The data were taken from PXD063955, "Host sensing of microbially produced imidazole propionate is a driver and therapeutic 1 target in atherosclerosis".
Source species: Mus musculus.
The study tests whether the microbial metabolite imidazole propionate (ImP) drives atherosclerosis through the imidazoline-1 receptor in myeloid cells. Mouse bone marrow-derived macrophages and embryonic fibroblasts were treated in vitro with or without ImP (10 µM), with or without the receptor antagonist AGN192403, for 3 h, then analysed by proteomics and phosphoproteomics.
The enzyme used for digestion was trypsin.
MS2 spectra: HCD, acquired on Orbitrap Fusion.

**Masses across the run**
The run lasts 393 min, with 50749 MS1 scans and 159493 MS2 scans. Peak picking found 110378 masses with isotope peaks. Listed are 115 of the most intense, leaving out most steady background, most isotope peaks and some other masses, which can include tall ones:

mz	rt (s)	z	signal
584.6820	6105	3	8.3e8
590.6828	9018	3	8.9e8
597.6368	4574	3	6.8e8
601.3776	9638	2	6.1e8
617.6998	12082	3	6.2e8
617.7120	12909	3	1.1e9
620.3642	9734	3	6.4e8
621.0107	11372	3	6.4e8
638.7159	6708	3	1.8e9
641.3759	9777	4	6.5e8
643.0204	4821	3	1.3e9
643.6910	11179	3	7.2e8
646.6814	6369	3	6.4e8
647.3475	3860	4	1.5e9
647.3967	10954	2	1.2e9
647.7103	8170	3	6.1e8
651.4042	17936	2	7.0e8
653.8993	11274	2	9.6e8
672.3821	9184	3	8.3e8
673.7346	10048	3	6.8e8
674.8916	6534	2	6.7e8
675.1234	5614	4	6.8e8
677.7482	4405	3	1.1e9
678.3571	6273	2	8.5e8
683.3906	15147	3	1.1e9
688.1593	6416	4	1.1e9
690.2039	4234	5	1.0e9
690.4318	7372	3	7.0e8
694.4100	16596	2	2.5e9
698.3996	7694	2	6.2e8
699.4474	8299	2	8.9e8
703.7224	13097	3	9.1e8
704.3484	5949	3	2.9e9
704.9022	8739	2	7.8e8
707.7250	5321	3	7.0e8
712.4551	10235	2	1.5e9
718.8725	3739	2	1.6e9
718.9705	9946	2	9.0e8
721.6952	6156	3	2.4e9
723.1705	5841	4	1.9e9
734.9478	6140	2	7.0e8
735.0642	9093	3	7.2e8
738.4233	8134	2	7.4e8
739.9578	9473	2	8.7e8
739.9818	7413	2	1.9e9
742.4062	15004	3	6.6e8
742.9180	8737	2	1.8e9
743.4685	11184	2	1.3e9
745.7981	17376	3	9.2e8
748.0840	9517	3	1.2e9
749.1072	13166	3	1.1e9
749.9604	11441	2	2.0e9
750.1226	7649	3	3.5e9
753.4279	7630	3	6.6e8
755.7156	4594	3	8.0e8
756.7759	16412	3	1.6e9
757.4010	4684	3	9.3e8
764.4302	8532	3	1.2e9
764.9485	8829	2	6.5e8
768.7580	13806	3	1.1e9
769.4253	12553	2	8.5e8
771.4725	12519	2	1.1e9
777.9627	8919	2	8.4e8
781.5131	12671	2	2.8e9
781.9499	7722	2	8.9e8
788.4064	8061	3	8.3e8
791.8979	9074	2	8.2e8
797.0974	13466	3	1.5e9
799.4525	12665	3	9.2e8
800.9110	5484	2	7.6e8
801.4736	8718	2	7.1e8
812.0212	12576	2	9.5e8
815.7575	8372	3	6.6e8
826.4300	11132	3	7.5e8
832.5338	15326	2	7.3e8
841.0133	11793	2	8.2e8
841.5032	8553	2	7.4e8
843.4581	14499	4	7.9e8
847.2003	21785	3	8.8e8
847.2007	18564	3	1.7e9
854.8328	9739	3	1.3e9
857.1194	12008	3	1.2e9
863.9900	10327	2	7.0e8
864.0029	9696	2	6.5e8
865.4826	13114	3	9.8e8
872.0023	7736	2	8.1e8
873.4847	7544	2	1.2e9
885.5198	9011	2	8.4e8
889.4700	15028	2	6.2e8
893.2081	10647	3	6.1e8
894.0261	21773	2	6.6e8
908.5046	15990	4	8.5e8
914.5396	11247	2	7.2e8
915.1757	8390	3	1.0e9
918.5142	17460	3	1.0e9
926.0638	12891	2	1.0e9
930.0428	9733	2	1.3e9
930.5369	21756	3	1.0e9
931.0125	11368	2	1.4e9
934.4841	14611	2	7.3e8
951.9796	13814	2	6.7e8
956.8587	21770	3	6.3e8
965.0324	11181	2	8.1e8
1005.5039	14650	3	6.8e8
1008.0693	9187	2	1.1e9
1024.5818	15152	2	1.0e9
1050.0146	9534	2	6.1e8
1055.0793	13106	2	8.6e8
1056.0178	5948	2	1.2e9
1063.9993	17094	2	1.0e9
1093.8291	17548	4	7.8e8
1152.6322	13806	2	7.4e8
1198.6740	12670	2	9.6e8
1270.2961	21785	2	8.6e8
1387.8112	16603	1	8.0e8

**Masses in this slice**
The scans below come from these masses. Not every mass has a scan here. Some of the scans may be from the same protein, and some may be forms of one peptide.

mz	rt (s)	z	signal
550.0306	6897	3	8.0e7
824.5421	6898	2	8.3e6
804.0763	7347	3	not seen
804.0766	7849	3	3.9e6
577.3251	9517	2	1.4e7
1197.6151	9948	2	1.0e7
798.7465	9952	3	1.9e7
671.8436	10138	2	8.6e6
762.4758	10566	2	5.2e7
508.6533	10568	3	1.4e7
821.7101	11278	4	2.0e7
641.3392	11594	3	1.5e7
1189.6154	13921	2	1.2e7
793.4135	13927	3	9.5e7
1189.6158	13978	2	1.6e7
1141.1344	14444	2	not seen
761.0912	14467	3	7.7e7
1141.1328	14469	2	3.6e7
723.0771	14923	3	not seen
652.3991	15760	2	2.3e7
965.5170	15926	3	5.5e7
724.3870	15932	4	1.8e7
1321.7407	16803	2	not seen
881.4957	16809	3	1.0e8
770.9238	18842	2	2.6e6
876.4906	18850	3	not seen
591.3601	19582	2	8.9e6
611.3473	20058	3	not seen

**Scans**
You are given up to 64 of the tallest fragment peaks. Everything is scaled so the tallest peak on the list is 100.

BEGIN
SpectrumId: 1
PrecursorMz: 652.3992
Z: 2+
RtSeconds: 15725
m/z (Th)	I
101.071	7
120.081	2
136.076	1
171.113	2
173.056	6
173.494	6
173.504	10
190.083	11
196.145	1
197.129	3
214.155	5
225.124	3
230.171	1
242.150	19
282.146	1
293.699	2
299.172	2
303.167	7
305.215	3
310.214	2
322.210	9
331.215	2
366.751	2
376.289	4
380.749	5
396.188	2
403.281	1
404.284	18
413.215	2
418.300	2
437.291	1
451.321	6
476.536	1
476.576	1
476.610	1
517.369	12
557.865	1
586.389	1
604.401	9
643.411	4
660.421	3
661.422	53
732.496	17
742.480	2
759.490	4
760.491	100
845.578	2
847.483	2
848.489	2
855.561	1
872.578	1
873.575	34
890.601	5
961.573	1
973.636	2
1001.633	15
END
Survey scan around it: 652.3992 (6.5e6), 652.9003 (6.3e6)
Best hit: (+304.21)-VISGVLQLGN, 0.99
Marked peaks: imm(Q) (101.071) | internal LG (171.113) | y2-NH3 (173.056) | y2 (190.083) | internal LQ-CO (214.155) | internal LQ (242.150) | internal QLG (299.172) | y3 (303.167) | whole tag (305.215) | a1 (376.289) | b1 (404.284) | y4-H2O (413.215) | b2 (517.369) | b3-H2O (586.389) | b3 (604.401) | b4-H2O (643.411) | b4 (661.422) | a5 (732.496) | b5-H2O (742.480) | b5 (760.491) | a6 (845.578) | b6-H2O (855.561) | b6 (873.575) | a7 (973.636) | b7 (1001.633)

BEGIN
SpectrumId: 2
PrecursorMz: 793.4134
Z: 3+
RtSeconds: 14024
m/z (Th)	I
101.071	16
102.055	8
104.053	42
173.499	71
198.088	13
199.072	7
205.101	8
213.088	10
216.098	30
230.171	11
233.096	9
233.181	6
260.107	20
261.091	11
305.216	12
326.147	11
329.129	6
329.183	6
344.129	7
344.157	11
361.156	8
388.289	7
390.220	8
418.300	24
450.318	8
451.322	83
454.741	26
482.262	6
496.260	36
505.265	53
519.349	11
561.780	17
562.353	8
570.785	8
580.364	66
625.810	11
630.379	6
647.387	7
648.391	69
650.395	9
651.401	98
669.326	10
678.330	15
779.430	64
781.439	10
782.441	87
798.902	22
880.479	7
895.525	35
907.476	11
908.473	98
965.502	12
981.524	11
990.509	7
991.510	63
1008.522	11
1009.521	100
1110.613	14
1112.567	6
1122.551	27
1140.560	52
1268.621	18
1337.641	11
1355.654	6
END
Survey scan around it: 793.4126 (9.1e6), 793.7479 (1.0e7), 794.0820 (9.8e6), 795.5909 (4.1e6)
Best hit: (+304.21)-LTEMETMQSQLMAEK(+304.21), 0.99
Marked peaks: imm(Q) (101.071) | imm(E) (102.055) | imm(M) (104.053) | internal QS-H2O (198.088) | internal TM-CO (205.101) | internal QS (216.098) | internal TM (233.096) | internal MQ (260.107) | internal EM (261.091) | whole tag (305.216) | internal QSQ-H2O (326.147) | internal SQL (329.183) | internal QSQ (344.157) | internal TMQ (361.156) | b1 (418.300) | y1 (451.322) | b2 (519.349) | y2-H2O (562.353) | y2 (580.364) | b3-H2O (630.379) | b3 (648.391) | y3 (651.401) | b4 (779.430) | y4 (782.441) | a5 (880.479) | y5 (895.525) | b5 (908.473) | a6 (981.524) | b6-H2O (991.510) | b6 (1009.521) | y7 (1110.613) | a7 (1112.567) | b7-H2O (1122.551) | b7 (1140.560) | b8 (1268.621) | b9-H2O (1337.641) | b9 (1355.654)

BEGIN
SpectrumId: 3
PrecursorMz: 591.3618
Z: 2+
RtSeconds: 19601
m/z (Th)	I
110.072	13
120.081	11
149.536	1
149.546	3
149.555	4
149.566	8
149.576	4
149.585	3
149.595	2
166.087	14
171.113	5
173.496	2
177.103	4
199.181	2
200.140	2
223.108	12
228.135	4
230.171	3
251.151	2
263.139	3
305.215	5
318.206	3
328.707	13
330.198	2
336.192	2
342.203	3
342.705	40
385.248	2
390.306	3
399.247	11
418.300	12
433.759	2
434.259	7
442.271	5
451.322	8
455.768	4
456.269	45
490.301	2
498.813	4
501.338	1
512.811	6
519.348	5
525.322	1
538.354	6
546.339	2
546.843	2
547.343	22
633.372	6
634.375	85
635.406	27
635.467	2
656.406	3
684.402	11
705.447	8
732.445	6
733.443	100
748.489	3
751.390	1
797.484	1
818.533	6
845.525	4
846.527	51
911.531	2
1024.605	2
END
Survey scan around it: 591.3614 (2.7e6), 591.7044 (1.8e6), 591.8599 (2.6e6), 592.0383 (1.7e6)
Best hit: (+304.21)-ITDVIIGF, 0.99
Marked peaks: imm(F) (120.081) | y1 (166.087) | internal IG (171.113) | y2 (223.108) | whole tag (305.215) | y3 (336.192) | a1 (390.306) | b1 (418.300) | b2-H2O (501.338) | b2 (519.348) | b3 (634.375) | a4 (705.447) | b4 (733.443) | a5 (818.533) | b5 (846.527)

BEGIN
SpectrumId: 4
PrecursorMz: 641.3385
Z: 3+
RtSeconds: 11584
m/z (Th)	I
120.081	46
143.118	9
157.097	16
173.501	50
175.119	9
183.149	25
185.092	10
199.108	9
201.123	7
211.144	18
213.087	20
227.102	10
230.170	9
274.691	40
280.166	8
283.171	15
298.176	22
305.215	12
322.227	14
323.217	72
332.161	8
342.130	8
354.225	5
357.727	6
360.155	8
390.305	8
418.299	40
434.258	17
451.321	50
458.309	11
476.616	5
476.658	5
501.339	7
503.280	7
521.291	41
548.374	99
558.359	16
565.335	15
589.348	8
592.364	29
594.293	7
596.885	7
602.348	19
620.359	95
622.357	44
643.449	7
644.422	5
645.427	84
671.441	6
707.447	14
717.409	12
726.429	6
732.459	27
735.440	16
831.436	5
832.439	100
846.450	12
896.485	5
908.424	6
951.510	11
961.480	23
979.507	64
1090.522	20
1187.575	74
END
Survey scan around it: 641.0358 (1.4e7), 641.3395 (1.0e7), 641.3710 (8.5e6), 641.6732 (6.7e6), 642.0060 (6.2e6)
Best hit: (+304.21)-IM(+15.99)GIPEDEQMGLLR, 0.99
Marked peaks: y1 (175.119) | whole tag (305.215) | internal PED (342.130) | a1 (390.305) | b1 (418.299) | y4 (458.309) | b2-CH4SO (501.339) | b3-CH4SO (558.359) | b2 (565.335) | y5 (589.348) | y10++ (594.293) | b3 (622.357) | b4-CH4SO (671.441) | a4 (707.447) | y6 (717.409) | b4 (735.440) | y7 (846.450) | y8 (961.480) | y9 (1090.522) | y10 (1187.575)
Looks chimeric with: (+304.21)-ESVPDFPLSPPK(+304.21), 3+, precursor 641.04. Ions: y1 (451.321) | b2 (521.291) | y2 (548.374) | b3 (620.359) | y3 (645.427) | y4 (732.459) | b5 (832.439) | b6 (979.507)

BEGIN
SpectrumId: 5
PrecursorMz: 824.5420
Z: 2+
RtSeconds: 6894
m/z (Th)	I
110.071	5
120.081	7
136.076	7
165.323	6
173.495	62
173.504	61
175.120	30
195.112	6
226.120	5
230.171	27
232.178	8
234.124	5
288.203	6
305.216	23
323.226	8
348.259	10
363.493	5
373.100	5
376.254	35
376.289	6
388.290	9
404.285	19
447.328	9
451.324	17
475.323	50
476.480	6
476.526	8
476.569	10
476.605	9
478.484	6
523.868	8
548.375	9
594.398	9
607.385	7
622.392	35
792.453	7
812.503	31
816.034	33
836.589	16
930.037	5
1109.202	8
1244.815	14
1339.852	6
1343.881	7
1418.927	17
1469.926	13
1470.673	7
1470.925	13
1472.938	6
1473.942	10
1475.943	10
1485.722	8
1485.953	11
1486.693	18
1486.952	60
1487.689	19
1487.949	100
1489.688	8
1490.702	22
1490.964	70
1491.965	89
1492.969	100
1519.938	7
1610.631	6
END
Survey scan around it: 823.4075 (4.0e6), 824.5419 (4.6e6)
Best hit: (+304.21)-VK(+304.21)PLLNSIR, 0.90
Marked peaks: y1 (175.120) | y2 (288.203) | whole tag (305.216) | a1 (376.289) | b1 (404.285) | b4++ (523.868) | y7 (812.503) | p-NH3++ (816.034) | b2 (836.589) | y8 (1244.815)

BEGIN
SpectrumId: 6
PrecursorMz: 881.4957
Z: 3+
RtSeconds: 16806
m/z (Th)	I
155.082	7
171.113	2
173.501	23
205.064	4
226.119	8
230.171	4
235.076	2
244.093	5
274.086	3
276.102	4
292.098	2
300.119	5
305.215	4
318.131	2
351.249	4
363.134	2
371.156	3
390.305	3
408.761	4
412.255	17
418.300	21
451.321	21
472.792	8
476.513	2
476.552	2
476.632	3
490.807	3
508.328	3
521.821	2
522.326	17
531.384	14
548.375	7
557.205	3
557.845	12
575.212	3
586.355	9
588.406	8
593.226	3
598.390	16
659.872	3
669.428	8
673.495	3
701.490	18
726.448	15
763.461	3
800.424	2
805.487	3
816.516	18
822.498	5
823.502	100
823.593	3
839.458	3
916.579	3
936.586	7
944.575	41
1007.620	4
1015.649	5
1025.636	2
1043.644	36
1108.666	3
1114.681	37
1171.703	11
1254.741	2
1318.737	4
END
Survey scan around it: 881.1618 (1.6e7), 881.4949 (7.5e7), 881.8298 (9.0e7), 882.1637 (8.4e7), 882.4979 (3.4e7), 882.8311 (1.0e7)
Best hit: (+304.21)-IIGLDQVAGM(+15.99)SETALPGAFK(+304.21), 0.99
Marked peaks: internal PG (155.082) | internal IG (171.113) | internal GM(+15.99) (205.064) | internal PGA (226.119) | internal M(+15.99)S (235.076) | internal DQ (244.093) | internal GM(+15.99)S-H2O (274.086) | internal AGM(+15.99) (276.102) | internal GM(+15.99)S (292.098) | internal SET-H2O (300.119) | whole tag (305.215) | internal SET (318.131) | internal AGM(+15.99)S (363.134) | a1 (390.305) | y5++ (412.255) | b1 (418.300) | y1 (451.321) | b2 (531.384) | b3 (588.406) | y2 (598.390) | y3 (669.428) | a4 (673.495) | b4 (701.490) | y4 (726.448) | y13++ (800.424) | b5 (816.516) | y5 (823.502) | a6 (916.579) | y6 (936.586) | b6 (944.575) | y7 (1007.620) | a7 (1015.649) | b7-H2O (1025.636) | b7 (1043.644) | y8 (1108.666) | b8 (1114.681) | b9 (1171.703) | b10-CH4SO (1254.741) | b10 (1318.737)

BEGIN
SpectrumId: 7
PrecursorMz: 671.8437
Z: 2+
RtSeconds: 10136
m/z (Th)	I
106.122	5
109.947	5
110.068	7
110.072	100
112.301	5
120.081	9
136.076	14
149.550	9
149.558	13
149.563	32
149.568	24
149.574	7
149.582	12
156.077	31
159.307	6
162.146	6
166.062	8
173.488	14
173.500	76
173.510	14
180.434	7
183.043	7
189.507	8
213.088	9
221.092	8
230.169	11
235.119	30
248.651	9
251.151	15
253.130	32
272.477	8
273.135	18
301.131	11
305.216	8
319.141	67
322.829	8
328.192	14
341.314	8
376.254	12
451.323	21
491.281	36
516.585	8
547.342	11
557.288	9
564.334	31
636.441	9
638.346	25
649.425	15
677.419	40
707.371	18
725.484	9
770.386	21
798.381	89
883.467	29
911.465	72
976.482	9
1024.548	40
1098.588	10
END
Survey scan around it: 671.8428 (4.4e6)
Best hit: (+304.21)-ADFC(+57.02)IIHY, 0.98
Marked peaks: imm(H) (110.072) | imm(F) (120.081) | imm(Y) (136.076) | y2-H2O (301.131) | whole tag (305.216) | y2 (319.141) | b1 (376.254) | b2 (491.281) | b3 (638.346) | a4 (770.386) | b4 (798.381) | a5 (883.467) | b5 (911.465) | b6 (1024.548)

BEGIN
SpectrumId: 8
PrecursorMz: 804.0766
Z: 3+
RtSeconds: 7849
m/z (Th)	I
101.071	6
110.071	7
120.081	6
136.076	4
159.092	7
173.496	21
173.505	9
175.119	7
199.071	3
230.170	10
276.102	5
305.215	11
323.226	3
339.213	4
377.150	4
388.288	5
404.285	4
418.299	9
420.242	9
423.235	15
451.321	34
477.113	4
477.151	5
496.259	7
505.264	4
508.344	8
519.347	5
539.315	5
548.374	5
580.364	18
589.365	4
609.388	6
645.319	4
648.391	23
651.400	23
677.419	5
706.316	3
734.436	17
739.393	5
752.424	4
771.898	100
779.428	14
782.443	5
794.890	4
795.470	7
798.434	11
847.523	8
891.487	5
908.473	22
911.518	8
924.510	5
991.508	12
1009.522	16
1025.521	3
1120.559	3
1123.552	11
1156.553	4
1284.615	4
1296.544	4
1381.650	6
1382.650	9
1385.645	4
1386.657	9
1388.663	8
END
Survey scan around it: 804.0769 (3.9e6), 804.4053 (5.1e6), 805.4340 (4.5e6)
Relative to scan 2, the neutral mass is about 31.99 Da heavier. Recurring here: that scan's b2, b3, b4, b5, b6, y1, y2 and y3.
Best hit: (+304.21)-LTEMETM(+15.99)QSQLM(+15.99)AEK(+304.21), 0.99
Marked peaks: imm(Q) (101.071) | whole tag (305.215) | internal TM(+15.99)Q (377.150) | b1 (418.299) | y1 (451.321) | b2 (519.347) | y2 (580.364) | b3 (648.391) | y3 (651.400) | y4-CH4SO (734.436) | b4 (779.428) | y4 (798.434) | y5-CH4SO (847.523) | b5 (908.473) | y5 (911.518) | b6-H2O (991.508) | b6 (1009.522) | b7 (1156.553) | b8 (1284.615)

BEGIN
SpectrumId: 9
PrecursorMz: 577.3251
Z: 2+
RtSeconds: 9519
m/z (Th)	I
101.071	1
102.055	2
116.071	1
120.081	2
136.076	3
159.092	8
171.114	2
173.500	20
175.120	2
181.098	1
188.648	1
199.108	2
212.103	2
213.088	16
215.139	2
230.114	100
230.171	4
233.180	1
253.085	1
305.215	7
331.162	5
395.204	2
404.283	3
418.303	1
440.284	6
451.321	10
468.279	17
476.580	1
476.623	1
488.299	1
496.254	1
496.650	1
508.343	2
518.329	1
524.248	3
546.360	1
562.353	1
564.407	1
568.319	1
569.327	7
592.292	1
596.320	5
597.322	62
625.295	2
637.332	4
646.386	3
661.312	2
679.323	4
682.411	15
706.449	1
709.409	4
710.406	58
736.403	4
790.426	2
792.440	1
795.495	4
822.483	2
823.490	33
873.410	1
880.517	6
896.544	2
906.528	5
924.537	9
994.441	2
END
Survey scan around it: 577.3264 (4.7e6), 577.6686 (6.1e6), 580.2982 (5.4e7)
Best hit: (+304.21)-YEILTPN, 0.90
Marked peaks: imm(E) (102.055) | imm(Y) (136.076) | internal TP-CO (171.114) | internal TP-H2O (181.098) | internal TP (199.108) | y2-H2O (212.103) | y2-NH3 (213.088) | internal LT (215.139) | y2 (230.114) | whole tag (305.215) | y3 (331.162) | a1 (440.284) | b1 (468.279) | p-H2O++ (568.319) | a2 (569.327) | b2 (597.322) | a3 (682.411) | b3 (710.406) | a4 (795.495) | b4 (823.490) | a5 (896.544) | b5-H2O (906.528) | b5 (924.537)

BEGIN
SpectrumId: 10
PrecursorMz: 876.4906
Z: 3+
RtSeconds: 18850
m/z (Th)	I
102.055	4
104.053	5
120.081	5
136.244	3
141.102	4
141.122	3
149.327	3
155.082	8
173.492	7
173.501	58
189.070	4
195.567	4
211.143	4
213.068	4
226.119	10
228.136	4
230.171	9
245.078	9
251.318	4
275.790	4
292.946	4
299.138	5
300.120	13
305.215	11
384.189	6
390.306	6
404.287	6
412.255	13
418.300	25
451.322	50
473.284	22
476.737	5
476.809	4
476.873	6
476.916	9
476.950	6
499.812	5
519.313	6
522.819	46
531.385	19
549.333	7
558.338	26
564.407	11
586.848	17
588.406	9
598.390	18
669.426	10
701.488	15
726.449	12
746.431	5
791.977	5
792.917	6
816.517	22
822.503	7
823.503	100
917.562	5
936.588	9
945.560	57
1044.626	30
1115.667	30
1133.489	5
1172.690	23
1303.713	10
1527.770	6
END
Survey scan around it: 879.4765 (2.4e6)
Against scan 6, the neutral mass is about 15.02 Da lighter. The peaks in common include scan 6's b5, y1, y2, y3, y4, y5, y5++ and y6.
Best hit: (+304.21)-IIGLDQ(+0.98)VAGMSETALPGAFK(+304.21), 0.99
Marked peaks: imm(E) (102.055) | imm(M) (104.053) | imm(F) (120.081) | internal PG (155.082) | internal GM (189.070) | internal LP (211.143) | internal PGA (226.119) | internal VAG (228.136) | internal DQ(+0.98) (245.078) | whole tag (305.215) | a1 (390.306) | y5++ (412.255) | b1 (418.300) | y1 (451.322) | b2 (531.385) | b3 (588.406) | y2 (598.390) | y3 (669.426) | b4 (701.488) | y4 (726.449) | b5 (816.517) | y5 (823.503) | a6 (917.562) | y6 (936.588) | b6 (945.560) | b7 (1044.626) | b8 (1115.667) | b9 (1172.690)

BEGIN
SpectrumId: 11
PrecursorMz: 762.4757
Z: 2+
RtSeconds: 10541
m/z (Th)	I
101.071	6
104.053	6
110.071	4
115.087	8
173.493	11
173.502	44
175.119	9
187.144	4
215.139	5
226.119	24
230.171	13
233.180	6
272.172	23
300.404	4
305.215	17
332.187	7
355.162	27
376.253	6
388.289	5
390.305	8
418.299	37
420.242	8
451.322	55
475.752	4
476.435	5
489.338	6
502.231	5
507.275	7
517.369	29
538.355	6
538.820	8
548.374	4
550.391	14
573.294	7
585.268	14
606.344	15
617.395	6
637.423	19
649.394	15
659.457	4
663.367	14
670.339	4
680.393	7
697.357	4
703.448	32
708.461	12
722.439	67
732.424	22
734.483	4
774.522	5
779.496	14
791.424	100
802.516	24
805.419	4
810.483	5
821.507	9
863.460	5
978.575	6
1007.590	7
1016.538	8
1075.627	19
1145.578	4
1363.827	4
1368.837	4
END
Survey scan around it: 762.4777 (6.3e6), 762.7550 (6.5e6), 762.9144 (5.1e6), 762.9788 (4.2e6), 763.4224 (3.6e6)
Best hit: (+304.21)-LVWVPSSK(+304.21), 0.99
Marked peaks: whole tag (305.215) | a1 (390.305) | b1 (418.299) | y1 (451.322) | b2 (517.369) | y2 (538.355) | b3 (703.448) | y4 (722.439) | a4 (774.522) | b4 (802.516) | y5 (821.507) | y6 (1007.590)
Looks chimeric with: (+304.21)-ALQDMSSTAPPAPLQPSIR, 3+, precursor 762.08. Ions: y1 (175.119) | b2 (489.338) | b3 (617.395) | b4 (732.424) | y7 (810.483) | b5 (863.460) | y9 (978.575) | y10 (1075.627)

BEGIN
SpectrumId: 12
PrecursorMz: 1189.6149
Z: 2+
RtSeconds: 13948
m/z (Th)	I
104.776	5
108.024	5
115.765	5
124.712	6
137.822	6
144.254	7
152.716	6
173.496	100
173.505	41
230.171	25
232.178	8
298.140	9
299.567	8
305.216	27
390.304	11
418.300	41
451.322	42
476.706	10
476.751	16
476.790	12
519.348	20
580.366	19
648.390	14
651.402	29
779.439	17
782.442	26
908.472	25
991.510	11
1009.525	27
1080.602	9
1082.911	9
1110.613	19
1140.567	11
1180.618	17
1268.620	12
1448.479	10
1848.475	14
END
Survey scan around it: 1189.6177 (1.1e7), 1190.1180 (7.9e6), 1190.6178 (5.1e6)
The same neutral mass as scan 2, in a different charge state. The peaks in common include scan 2's b6, b7, b8, y1, y2, y3, y4 and y7.
Best hit: (+304.21)-LTEMETMQSQLMAEK(+304.21), 0.99
Marked peaks: whole tag (305.216) | a1 (390.304) | b1 (418.300) | y1 (451.322) | b2 (519.348) | y2 (580.366) | b3 (648.390) | y3 (651.402) | b4 (779.439) | y4 (782.442) | b5 (908.472) | b6-H2O (991.510) | b6 (1009.525) | y7 (1110.613) | b7 (1140.567) | p-H2O++ (1180.618) | b8 (1268.620)

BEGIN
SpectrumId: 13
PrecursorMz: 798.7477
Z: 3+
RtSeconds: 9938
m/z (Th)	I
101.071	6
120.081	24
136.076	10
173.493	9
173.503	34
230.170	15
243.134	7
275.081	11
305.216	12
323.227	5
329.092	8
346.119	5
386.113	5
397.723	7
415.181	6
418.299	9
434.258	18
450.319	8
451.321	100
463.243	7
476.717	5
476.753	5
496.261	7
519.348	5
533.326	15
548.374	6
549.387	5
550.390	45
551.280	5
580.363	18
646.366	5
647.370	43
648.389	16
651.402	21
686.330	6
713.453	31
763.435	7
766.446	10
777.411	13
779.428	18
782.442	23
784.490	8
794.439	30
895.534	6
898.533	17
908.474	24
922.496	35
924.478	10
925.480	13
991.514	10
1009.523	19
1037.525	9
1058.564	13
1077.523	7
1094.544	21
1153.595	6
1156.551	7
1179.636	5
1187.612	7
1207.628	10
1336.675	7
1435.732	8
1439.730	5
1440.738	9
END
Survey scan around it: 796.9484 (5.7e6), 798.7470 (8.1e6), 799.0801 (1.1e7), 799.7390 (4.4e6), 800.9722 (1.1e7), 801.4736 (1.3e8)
Relative to scan 8, this peptide measures about 15.99 Da lighter. The peaks in common include that scan's b3, b4, b5, b6, b7, y1, y2 and y3. Moved by the same mass: that scan's y4 to 782.442, y5 to 895.534.
Best hit: (+304.21)-LTEMETM(+15.99)QSQLMAEK(+304.21), 0.99
Marked peaks: imm(Q) (101.071) | whole tag (305.216) | b1 (418.299) | y1 (451.321) | b2 (519.348) | y2 (580.363) | b3 (648.389) | y3 (651.402) | p-CH4SO+++ (777.411) | b4 (779.428) | y4 (782.442) | y5 (895.534) | b5 (908.474) | b6-H2O (991.514) | b6 (1009.523) | b7 (1156.551)

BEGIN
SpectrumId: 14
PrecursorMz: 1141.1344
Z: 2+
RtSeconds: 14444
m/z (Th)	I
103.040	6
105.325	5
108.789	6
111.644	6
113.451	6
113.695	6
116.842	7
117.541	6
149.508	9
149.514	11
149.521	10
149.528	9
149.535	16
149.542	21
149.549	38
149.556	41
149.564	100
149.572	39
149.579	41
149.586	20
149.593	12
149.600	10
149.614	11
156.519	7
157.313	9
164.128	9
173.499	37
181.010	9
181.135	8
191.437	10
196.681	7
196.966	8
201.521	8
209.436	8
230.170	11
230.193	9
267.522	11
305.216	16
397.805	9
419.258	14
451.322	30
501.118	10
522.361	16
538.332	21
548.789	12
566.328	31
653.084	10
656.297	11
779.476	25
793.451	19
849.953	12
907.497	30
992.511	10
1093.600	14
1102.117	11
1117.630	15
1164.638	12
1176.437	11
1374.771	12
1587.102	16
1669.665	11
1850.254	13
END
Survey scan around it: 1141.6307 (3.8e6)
Best hit: (+304.21)-NFINNPLAQADWAAK(+304.21), 0.99
Marked peaks: whole tag (305.216) | b1 (419.258) | y1 (451.322) | y2 (522.361) | a2 (538.332) | b2 (566.328) | y4 (779.476) | b4 (793.451) | y13-NH3++ (849.953) | b5 (907.497) | y7 (1093.600) | b7 (1117.630) | y8 (1164.638) | y10 (1374.771)

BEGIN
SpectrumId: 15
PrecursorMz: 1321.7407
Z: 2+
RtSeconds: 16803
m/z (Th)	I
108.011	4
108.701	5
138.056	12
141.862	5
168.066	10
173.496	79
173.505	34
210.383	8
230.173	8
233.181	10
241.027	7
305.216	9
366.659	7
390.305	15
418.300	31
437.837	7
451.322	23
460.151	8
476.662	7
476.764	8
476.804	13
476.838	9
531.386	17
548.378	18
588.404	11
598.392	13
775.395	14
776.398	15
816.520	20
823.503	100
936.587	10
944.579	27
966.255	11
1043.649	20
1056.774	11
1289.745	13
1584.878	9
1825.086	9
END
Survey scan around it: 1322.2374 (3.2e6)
Same neutral mass as scan 6, at another charge and at about the same time. Shared peaks include scan 6's b3, b5, b6, b7, y1, y2, y5 and y6.
Best hit: (+304.21)-IIGLDQVAGM(+15.99)SETALPGAFK(+304.21), 0.99
Marked peaks: whole tag (305.216) | a1 (390.305) | b1 (418.300) | y1 (451.322) | b2 (531.386) | b3 (588.404) | y2 (598.392) | b5 (816.520) | y5 (823.503) | y6 (936.587) | b6 (944.579) | b7 (1043.649) | p-CH4SO++ (1289.745)

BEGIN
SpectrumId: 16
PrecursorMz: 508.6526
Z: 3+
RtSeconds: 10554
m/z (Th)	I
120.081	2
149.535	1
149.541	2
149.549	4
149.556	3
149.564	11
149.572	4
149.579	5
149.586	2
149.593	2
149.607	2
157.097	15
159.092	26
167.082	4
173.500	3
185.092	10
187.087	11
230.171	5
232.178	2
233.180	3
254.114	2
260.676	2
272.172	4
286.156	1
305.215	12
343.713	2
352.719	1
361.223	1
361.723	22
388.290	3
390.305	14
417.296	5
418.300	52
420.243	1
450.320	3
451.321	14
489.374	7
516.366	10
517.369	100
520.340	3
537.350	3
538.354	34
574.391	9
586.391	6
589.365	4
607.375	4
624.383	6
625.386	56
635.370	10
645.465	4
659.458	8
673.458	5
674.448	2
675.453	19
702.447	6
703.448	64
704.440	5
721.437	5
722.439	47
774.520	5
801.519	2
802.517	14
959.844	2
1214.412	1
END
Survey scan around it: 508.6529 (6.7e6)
The same neutral mass as scan 11, at another charge and at about the same time. The peaks in common include that scan's b1, b2, b3, b4, y1, y2 and y4.
Best hit: (+304.21)-LVWVPSSK(+304.21), 0.99
Marked peaks: internal PS-CO (157.097) | imm(W) (159.092) | internal PS-H2O (167.082) | internal PS (185.092) | y2-H2O++ (260.676) | internal VW (286.156) | whole tag (305.215) | y4-H2O++ (352.719) | y4++ (361.723) | a1 (390.305) | b1 (418.300) | y1 (451.321) | a2 (489.374) | b2 (517.369) | y2-H2O (520.340) | y2 (538.354) | y3-H2O (607.375) | y3 (625.386) | a3 (675.453) | b3 (703.448) | y4 (722.439) | a4 (774.520) | b4 (802.517)

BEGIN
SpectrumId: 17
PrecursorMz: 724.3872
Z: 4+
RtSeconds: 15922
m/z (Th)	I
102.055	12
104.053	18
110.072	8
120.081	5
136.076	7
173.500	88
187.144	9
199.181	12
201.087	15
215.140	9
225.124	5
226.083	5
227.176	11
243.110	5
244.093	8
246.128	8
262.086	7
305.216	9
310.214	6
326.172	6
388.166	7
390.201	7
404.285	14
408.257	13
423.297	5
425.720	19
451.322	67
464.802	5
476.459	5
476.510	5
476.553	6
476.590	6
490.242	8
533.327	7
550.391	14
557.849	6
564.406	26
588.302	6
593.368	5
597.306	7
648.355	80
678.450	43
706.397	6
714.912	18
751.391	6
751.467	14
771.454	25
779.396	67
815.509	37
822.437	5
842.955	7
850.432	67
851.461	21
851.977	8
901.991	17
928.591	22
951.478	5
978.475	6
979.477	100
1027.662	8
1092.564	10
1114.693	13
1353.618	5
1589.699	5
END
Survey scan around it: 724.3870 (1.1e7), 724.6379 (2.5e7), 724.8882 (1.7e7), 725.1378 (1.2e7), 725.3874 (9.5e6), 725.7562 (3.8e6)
Best hit: (+304.21)-VEDMAELTC(+57.02)LNEASVLHNLK(+304.21), 0.99
Marked peaks: imm(E) (102.055) | imm(M) (104.053) | imm(H) (110.072) | internal LT-CO (187.144) | internal AE (201.087) | internal LT (215.140) | internal NE-H2O (226.083) | internal NE (244.093) | internal TC(+57.02) (262.086) | whole tag (305.216) | internal C(+57.02)LN (388.166) | b1 (404.285) | y4++ (408.257) | y1 (451.322) | y5++ (464.802) | b2 (533.327) | y7++ (557.849) | y2 (564.406) | y8++ (593.368) | b3 (648.355) | y3 (678.450) | y10-NH3++ (706.397) | y10++ (714.912) | y11++ (771.454) | b4 (779.396) | y4 (815.509) | a5 (822.437) | y12-NH3++ (842.955) | b5 (850.432) | y13++ (901.991) | y5 (928.591) | a6 (951.478) | b6 (979.477) | y6 (1027.662) | b7 (1092.564) | y7 (1114.693)

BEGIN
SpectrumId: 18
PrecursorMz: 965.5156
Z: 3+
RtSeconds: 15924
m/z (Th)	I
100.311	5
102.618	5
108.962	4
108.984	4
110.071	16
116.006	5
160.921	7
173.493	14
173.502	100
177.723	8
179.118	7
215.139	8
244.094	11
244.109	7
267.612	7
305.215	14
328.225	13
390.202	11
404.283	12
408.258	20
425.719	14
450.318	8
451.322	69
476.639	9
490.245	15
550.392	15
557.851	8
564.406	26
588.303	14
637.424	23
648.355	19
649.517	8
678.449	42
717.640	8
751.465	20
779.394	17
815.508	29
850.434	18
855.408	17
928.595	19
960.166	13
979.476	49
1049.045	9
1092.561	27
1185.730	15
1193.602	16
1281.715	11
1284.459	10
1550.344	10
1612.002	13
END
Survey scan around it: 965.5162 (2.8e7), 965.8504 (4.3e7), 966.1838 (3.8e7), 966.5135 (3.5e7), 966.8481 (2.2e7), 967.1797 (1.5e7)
Same neutral mass as scan 17, in a different charge state and at about the same time. Shared peaks include that scan's b7, y1, y2, y3, y4, y4++, y5 and y7++.
Best hit: (+304.21)-VEDMAELTC(+57.02)LNEASVLHNLK(+304.21), 0.99
Marked peaks: imm(H) (110.071) | internal LT (215.139) | internal NE (244.094) | whole tag (305.215) | b1 (404.283) | y4++ (408.258) | y1 (451.322) | y7++ (557.851) | y2 (564.406) | b3 (648.355) | y3 (678.449) | b4 (779.394) | y4 (815.508) | b5 (850.434) | y5 (928.595) | b6 (979.476) | b7 (1092.561) | y8 (1185.730) | b8 (1193.602)

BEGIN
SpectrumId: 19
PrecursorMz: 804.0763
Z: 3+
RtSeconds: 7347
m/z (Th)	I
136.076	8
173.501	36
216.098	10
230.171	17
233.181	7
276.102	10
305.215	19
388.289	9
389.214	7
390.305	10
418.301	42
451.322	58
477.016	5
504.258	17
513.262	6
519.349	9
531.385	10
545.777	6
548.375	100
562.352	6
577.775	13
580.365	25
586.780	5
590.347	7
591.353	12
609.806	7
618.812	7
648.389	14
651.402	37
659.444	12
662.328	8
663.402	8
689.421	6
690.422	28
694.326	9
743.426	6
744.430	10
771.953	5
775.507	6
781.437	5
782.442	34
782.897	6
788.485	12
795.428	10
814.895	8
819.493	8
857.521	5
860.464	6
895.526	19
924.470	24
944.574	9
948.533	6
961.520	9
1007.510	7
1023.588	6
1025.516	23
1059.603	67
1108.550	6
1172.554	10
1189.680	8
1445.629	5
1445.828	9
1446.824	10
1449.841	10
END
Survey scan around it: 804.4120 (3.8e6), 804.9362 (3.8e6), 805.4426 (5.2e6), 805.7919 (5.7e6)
Same precursor as scan 8, but 8 min earlier. A modification may sit on another residue here, which would move the fragments between the two sites. Shared peaks include that scan's b1, b2, b3, y1, y2 and y3.
Best hit: (+304.21)-LTEM(+15.99)ETM(+15.99)QSQLMAEK(+304.21), 0.99
Marked peaks: whole tag (305.215) | a1 (390.305) | b1 (418.301) | y1 (451.322) | b2 (519.349) | y2-H2O (562.352) | y2 (580.365) | b3 (648.389) | y3 (651.402) | y4 (782.442) | b4 (795.428) | y5 (895.526) | b5 (924.470) | b6-CH4SO (961.520) | b6-H2O (1007.510) | y6 (1023.588) | b6 (1025.516) | b7-CH4SO (1108.550) | b7 (1172.554)

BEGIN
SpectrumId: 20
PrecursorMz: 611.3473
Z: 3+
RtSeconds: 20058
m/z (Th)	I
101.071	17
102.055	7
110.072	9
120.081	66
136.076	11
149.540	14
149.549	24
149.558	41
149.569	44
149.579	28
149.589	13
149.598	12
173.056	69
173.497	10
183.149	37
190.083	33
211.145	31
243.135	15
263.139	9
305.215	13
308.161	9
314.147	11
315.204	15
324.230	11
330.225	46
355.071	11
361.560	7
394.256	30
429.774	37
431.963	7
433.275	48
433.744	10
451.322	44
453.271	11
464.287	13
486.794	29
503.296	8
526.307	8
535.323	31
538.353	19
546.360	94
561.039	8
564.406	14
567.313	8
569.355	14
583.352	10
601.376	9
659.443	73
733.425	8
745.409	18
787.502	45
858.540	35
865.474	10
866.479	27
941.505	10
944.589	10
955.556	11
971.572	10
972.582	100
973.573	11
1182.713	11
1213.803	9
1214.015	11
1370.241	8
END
Best hit: (+304.21)-QLLQANPILEAFGN, 0.98
Marked peaks: imm(Q) (101.071) | imm(E) (102.055) | imm(F) (120.081) | y2-NH3 (173.056) | y2 (190.083) | whole tag (305.215) | internal QAN (314.147) | internal PIL (324.230) | b1 (433.275) | internal PILE (453.271) | b2 (546.360) | b3 (659.443) | b4 (787.502) | b5 (858.540) | a6 (944.589) | b6-NH3 (955.556) | b6 (972.582) | b8 (1182.713)

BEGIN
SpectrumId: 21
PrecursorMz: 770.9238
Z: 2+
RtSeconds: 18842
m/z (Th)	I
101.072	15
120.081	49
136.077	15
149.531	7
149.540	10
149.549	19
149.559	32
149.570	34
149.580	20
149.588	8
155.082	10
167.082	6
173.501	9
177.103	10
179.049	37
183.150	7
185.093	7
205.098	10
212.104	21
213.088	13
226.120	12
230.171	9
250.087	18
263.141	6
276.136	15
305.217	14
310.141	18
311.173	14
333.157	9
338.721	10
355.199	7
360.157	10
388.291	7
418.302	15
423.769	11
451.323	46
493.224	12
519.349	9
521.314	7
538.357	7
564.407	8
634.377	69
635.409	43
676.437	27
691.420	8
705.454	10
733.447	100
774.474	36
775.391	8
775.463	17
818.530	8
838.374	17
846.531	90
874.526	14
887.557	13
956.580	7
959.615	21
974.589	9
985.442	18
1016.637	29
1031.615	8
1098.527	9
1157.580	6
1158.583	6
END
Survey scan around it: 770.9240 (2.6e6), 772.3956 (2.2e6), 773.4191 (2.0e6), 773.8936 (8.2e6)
Against scan 3, the neutral mass is about 359.12 Da heavier. Recurring here: that scan's b1, b2, b3, b4 and b5.
Best hit: (+304.21)-ITDVIIGFQAC(+57.02), 0.99
Marked peaks: imm(Q) (101.072) | imm(F) (120.081) | y1 (179.049) | y2 (250.087) | whole tag (305.217) | internal GFQ (333.157) | b1 (418.302) | b2 (519.349) | b3 (634.377) | a4 (705.454) | b4 (733.447) | a5 (818.530) | b5 (846.531) | b6 (959.615) | b7 (1016.637)

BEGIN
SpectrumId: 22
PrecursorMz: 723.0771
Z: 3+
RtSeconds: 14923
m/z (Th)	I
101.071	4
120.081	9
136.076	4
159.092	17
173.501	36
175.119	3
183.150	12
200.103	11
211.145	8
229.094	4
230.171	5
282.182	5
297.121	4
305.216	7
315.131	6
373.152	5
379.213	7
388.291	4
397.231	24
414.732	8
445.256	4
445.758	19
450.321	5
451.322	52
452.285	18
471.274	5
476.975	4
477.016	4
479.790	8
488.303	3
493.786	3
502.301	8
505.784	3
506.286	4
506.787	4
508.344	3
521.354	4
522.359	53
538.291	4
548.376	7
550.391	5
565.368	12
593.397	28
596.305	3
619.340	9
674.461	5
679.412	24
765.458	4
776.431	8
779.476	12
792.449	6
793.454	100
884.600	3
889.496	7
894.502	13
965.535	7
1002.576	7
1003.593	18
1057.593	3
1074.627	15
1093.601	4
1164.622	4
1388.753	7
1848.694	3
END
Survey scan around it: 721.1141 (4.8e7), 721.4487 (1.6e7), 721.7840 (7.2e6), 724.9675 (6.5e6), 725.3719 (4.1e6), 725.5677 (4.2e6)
Compared with scan 14, the neutral mass is about 114.04 Da lighter. The peaks in common include that scan's y1, y2, y4 and y7. Moved by the same mass: that scan's b2 to 452.285 (b1 here), b4 to 679.412 (b3 here), b5 to 793.454 (b4 here), b7 to 1003.593 (b6 here).
Best hit: (+304.21)-FINNPLAQADWAAK(+304.21), 0.99
Marked peaks: imm(Q) (101.071) | imm(F) (120.081) | imm(W) (159.092) | internal PL-CO (183.150) | internal AQ (200.103) | internal PL (211.145) | internal NN (229.094) | internal PLA (282.182) | whole tag (305.216) | internal QAD (315.131) | internal ADW (373.152) | y1 (451.322) | b1 (452.285) | y2 (522.359) | b2 (565.368) | y3 (593.397) | internal PLAQAD (596.305) | b3 (679.412) | a4 (765.458) | b4-NH3 (776.431) | y4 (779.476) | b4 (793.454) | y5 (894.502) | y6 (965.535) | b6 (1003.593) | b7 (1074.627) | y7 (1093.601) | b10 (1388.753)

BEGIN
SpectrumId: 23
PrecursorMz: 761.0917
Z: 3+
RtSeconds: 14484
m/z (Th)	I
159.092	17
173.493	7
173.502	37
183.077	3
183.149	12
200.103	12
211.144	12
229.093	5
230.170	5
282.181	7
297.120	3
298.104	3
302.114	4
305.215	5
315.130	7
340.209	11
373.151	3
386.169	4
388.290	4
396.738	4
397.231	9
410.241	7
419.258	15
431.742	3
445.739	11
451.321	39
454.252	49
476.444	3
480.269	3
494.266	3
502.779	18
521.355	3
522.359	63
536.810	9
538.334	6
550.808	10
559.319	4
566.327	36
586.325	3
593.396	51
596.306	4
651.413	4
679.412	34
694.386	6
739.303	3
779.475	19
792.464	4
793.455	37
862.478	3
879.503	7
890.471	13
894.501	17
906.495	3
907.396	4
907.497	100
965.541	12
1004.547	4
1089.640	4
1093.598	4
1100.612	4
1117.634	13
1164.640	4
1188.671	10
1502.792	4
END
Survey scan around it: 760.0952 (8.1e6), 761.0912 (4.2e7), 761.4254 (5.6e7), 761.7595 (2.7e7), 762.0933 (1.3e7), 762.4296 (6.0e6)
The same neutral mass as scan 14, in a different charge state. The peaks in common include scan 14's b4, b5, b7, y1, y2, y4, y7 and y8.
Best hit: (+304.21)-NFINNPLAQADWAAK(+304.21), 0.99
Marked peaks: imm(W) (159.092) | internal PL-CO (183.149) | internal AQ (200.103) | internal PL (211.144) | internal NN (229.093) | internal PLA (282.181) | internal DW (302.114) | whole tag (305.215) | internal QAD (315.130) | internal ADW (373.151) | internal AQAD (386.169) | internal PLAQ (410.241) | b1 (419.258) | y1 (451.321) | y2 (522.359) | a2 (538.334) | b2 (566.327) | y3 (593.396) | internal PLAQAD (596.306) | a3 (651.413) | b3 (679.412) | y4 (779.475) | b4 (793.455) | a5 (879.503) | b5-NH3 (890.471) | y5 (894.501) | b5 (907.497) | y6 (965.541) | b6 (1004.547) | a7 (1089.640) | y7 (1093.598) | b7-NH3 (1100.612) | b7 (1117.634) | y8 (1164.640) | b8 (1188.671) | b11 (1502.792)

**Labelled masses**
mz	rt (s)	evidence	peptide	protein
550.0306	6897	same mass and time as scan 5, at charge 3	(+304.21)-VK(+304.21)PLLNSIR	Myh9
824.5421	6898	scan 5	(+304.21)-VK(+304.21)PLLNSIR	Myh9
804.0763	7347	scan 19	(+304.21)-LTEM(+15.99)ETM(+15.99)QSQLMAEK(+304.21)	Myh9
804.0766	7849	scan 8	(+304.21)-LTEMETM(+15.99)QSQLM(+15.99)AEK(+304.21)	Myh9
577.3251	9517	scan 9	(+304.21)-YEILTPN	Myh9 (or a close relative)
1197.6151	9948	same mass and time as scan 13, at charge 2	(+304.21)-LTEMETM(+15.99)QSQLMAEK(+304.21)	Myh9
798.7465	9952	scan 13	(+304.21)-LTEMETM(+15.99)QSQLMAEK(+304.21)	Myh9
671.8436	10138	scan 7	(+304.21)-ADFC(+57.02)IIHY	Myh9 (or a close relative)
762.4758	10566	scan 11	(+304.21)-LVWVPSSK(+304.21)	Myh9
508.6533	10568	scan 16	(+304.21)-LVWVPSSK(+304.21)	Myh9
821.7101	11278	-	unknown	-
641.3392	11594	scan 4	(+304.21)-IM(+15.99)GIPEDEQMGLLR	Myh9
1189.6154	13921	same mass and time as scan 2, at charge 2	(+304.21)-LTEMETMQSQLMAEK(+304.21)	Myh9
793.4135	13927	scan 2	(+304.21)-LTEMETMQSQLMAEK(+304.21)	Myh9
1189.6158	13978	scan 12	(+304.21)-LTEMETMQSQLMAEK(+304.21)	Myh9
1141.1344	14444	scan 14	(+304.21)-NFINNPLAQADWAAK(+304.21)	Myh9
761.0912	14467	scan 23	(+304.21)-NFINNPLAQADWAAK(+304.21)	Myh9
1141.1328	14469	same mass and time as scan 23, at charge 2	(+304.21)-NFINNPLAQADWAAK(+304.21)	Myh9
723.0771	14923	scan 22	(+304.21)-FINNPLAQADWAAK(+304.21)	Myh9
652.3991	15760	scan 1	(+304.21)-VISGVLQLGN	Myh9
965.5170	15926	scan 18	(+304.21)-VEDMAELTC(+57.02)LNEASVLHNLK(+304.21)	Myh9 (or a close relative)
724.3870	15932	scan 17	(+304.21)-VEDMAELTC(+57.02)LNEASVLHNLK(+304.21)	Myh9 (or a close relative)
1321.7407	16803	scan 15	(+304.21)-IIGLDQVAGM(+15.99)SETALPGAFK(+304.21)	Myh9
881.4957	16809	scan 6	(+304.21)-IIGLDQVAGM(+15.99)SETALPGAFK(+304.21)	Myh9
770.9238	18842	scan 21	(+304.21)-ITDVIIGFQAC(+57.02)	Myh9
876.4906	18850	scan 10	(+304.21)-IIGLDQ(+0.98)VAGMSETALPGAFK(+304.21)	Myh9
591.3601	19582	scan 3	(+304.21)-ITDVIIGF	Myh9
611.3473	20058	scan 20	(+304.21)-QLLQANPILEAFGN	Myh9 (or a close relative)

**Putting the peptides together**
- Scans 1, 2, 3, 4, 5, 6, 7, 8, 9, 10, 11, 12, 13, 14, 15, 16, 17, 18, 19, 20, 21, 22 and 23: 14 peptides of Myosin-9 (Myh9, Q8VDD5). These scans cover residues 15-29, 31-38, 83-102, 210-223, 328-351, 566-573, 618-637, 721-727, 779-789, 834-842 and 868-882 of its 1960 residues. 4 of the peptides could also come from a close relative.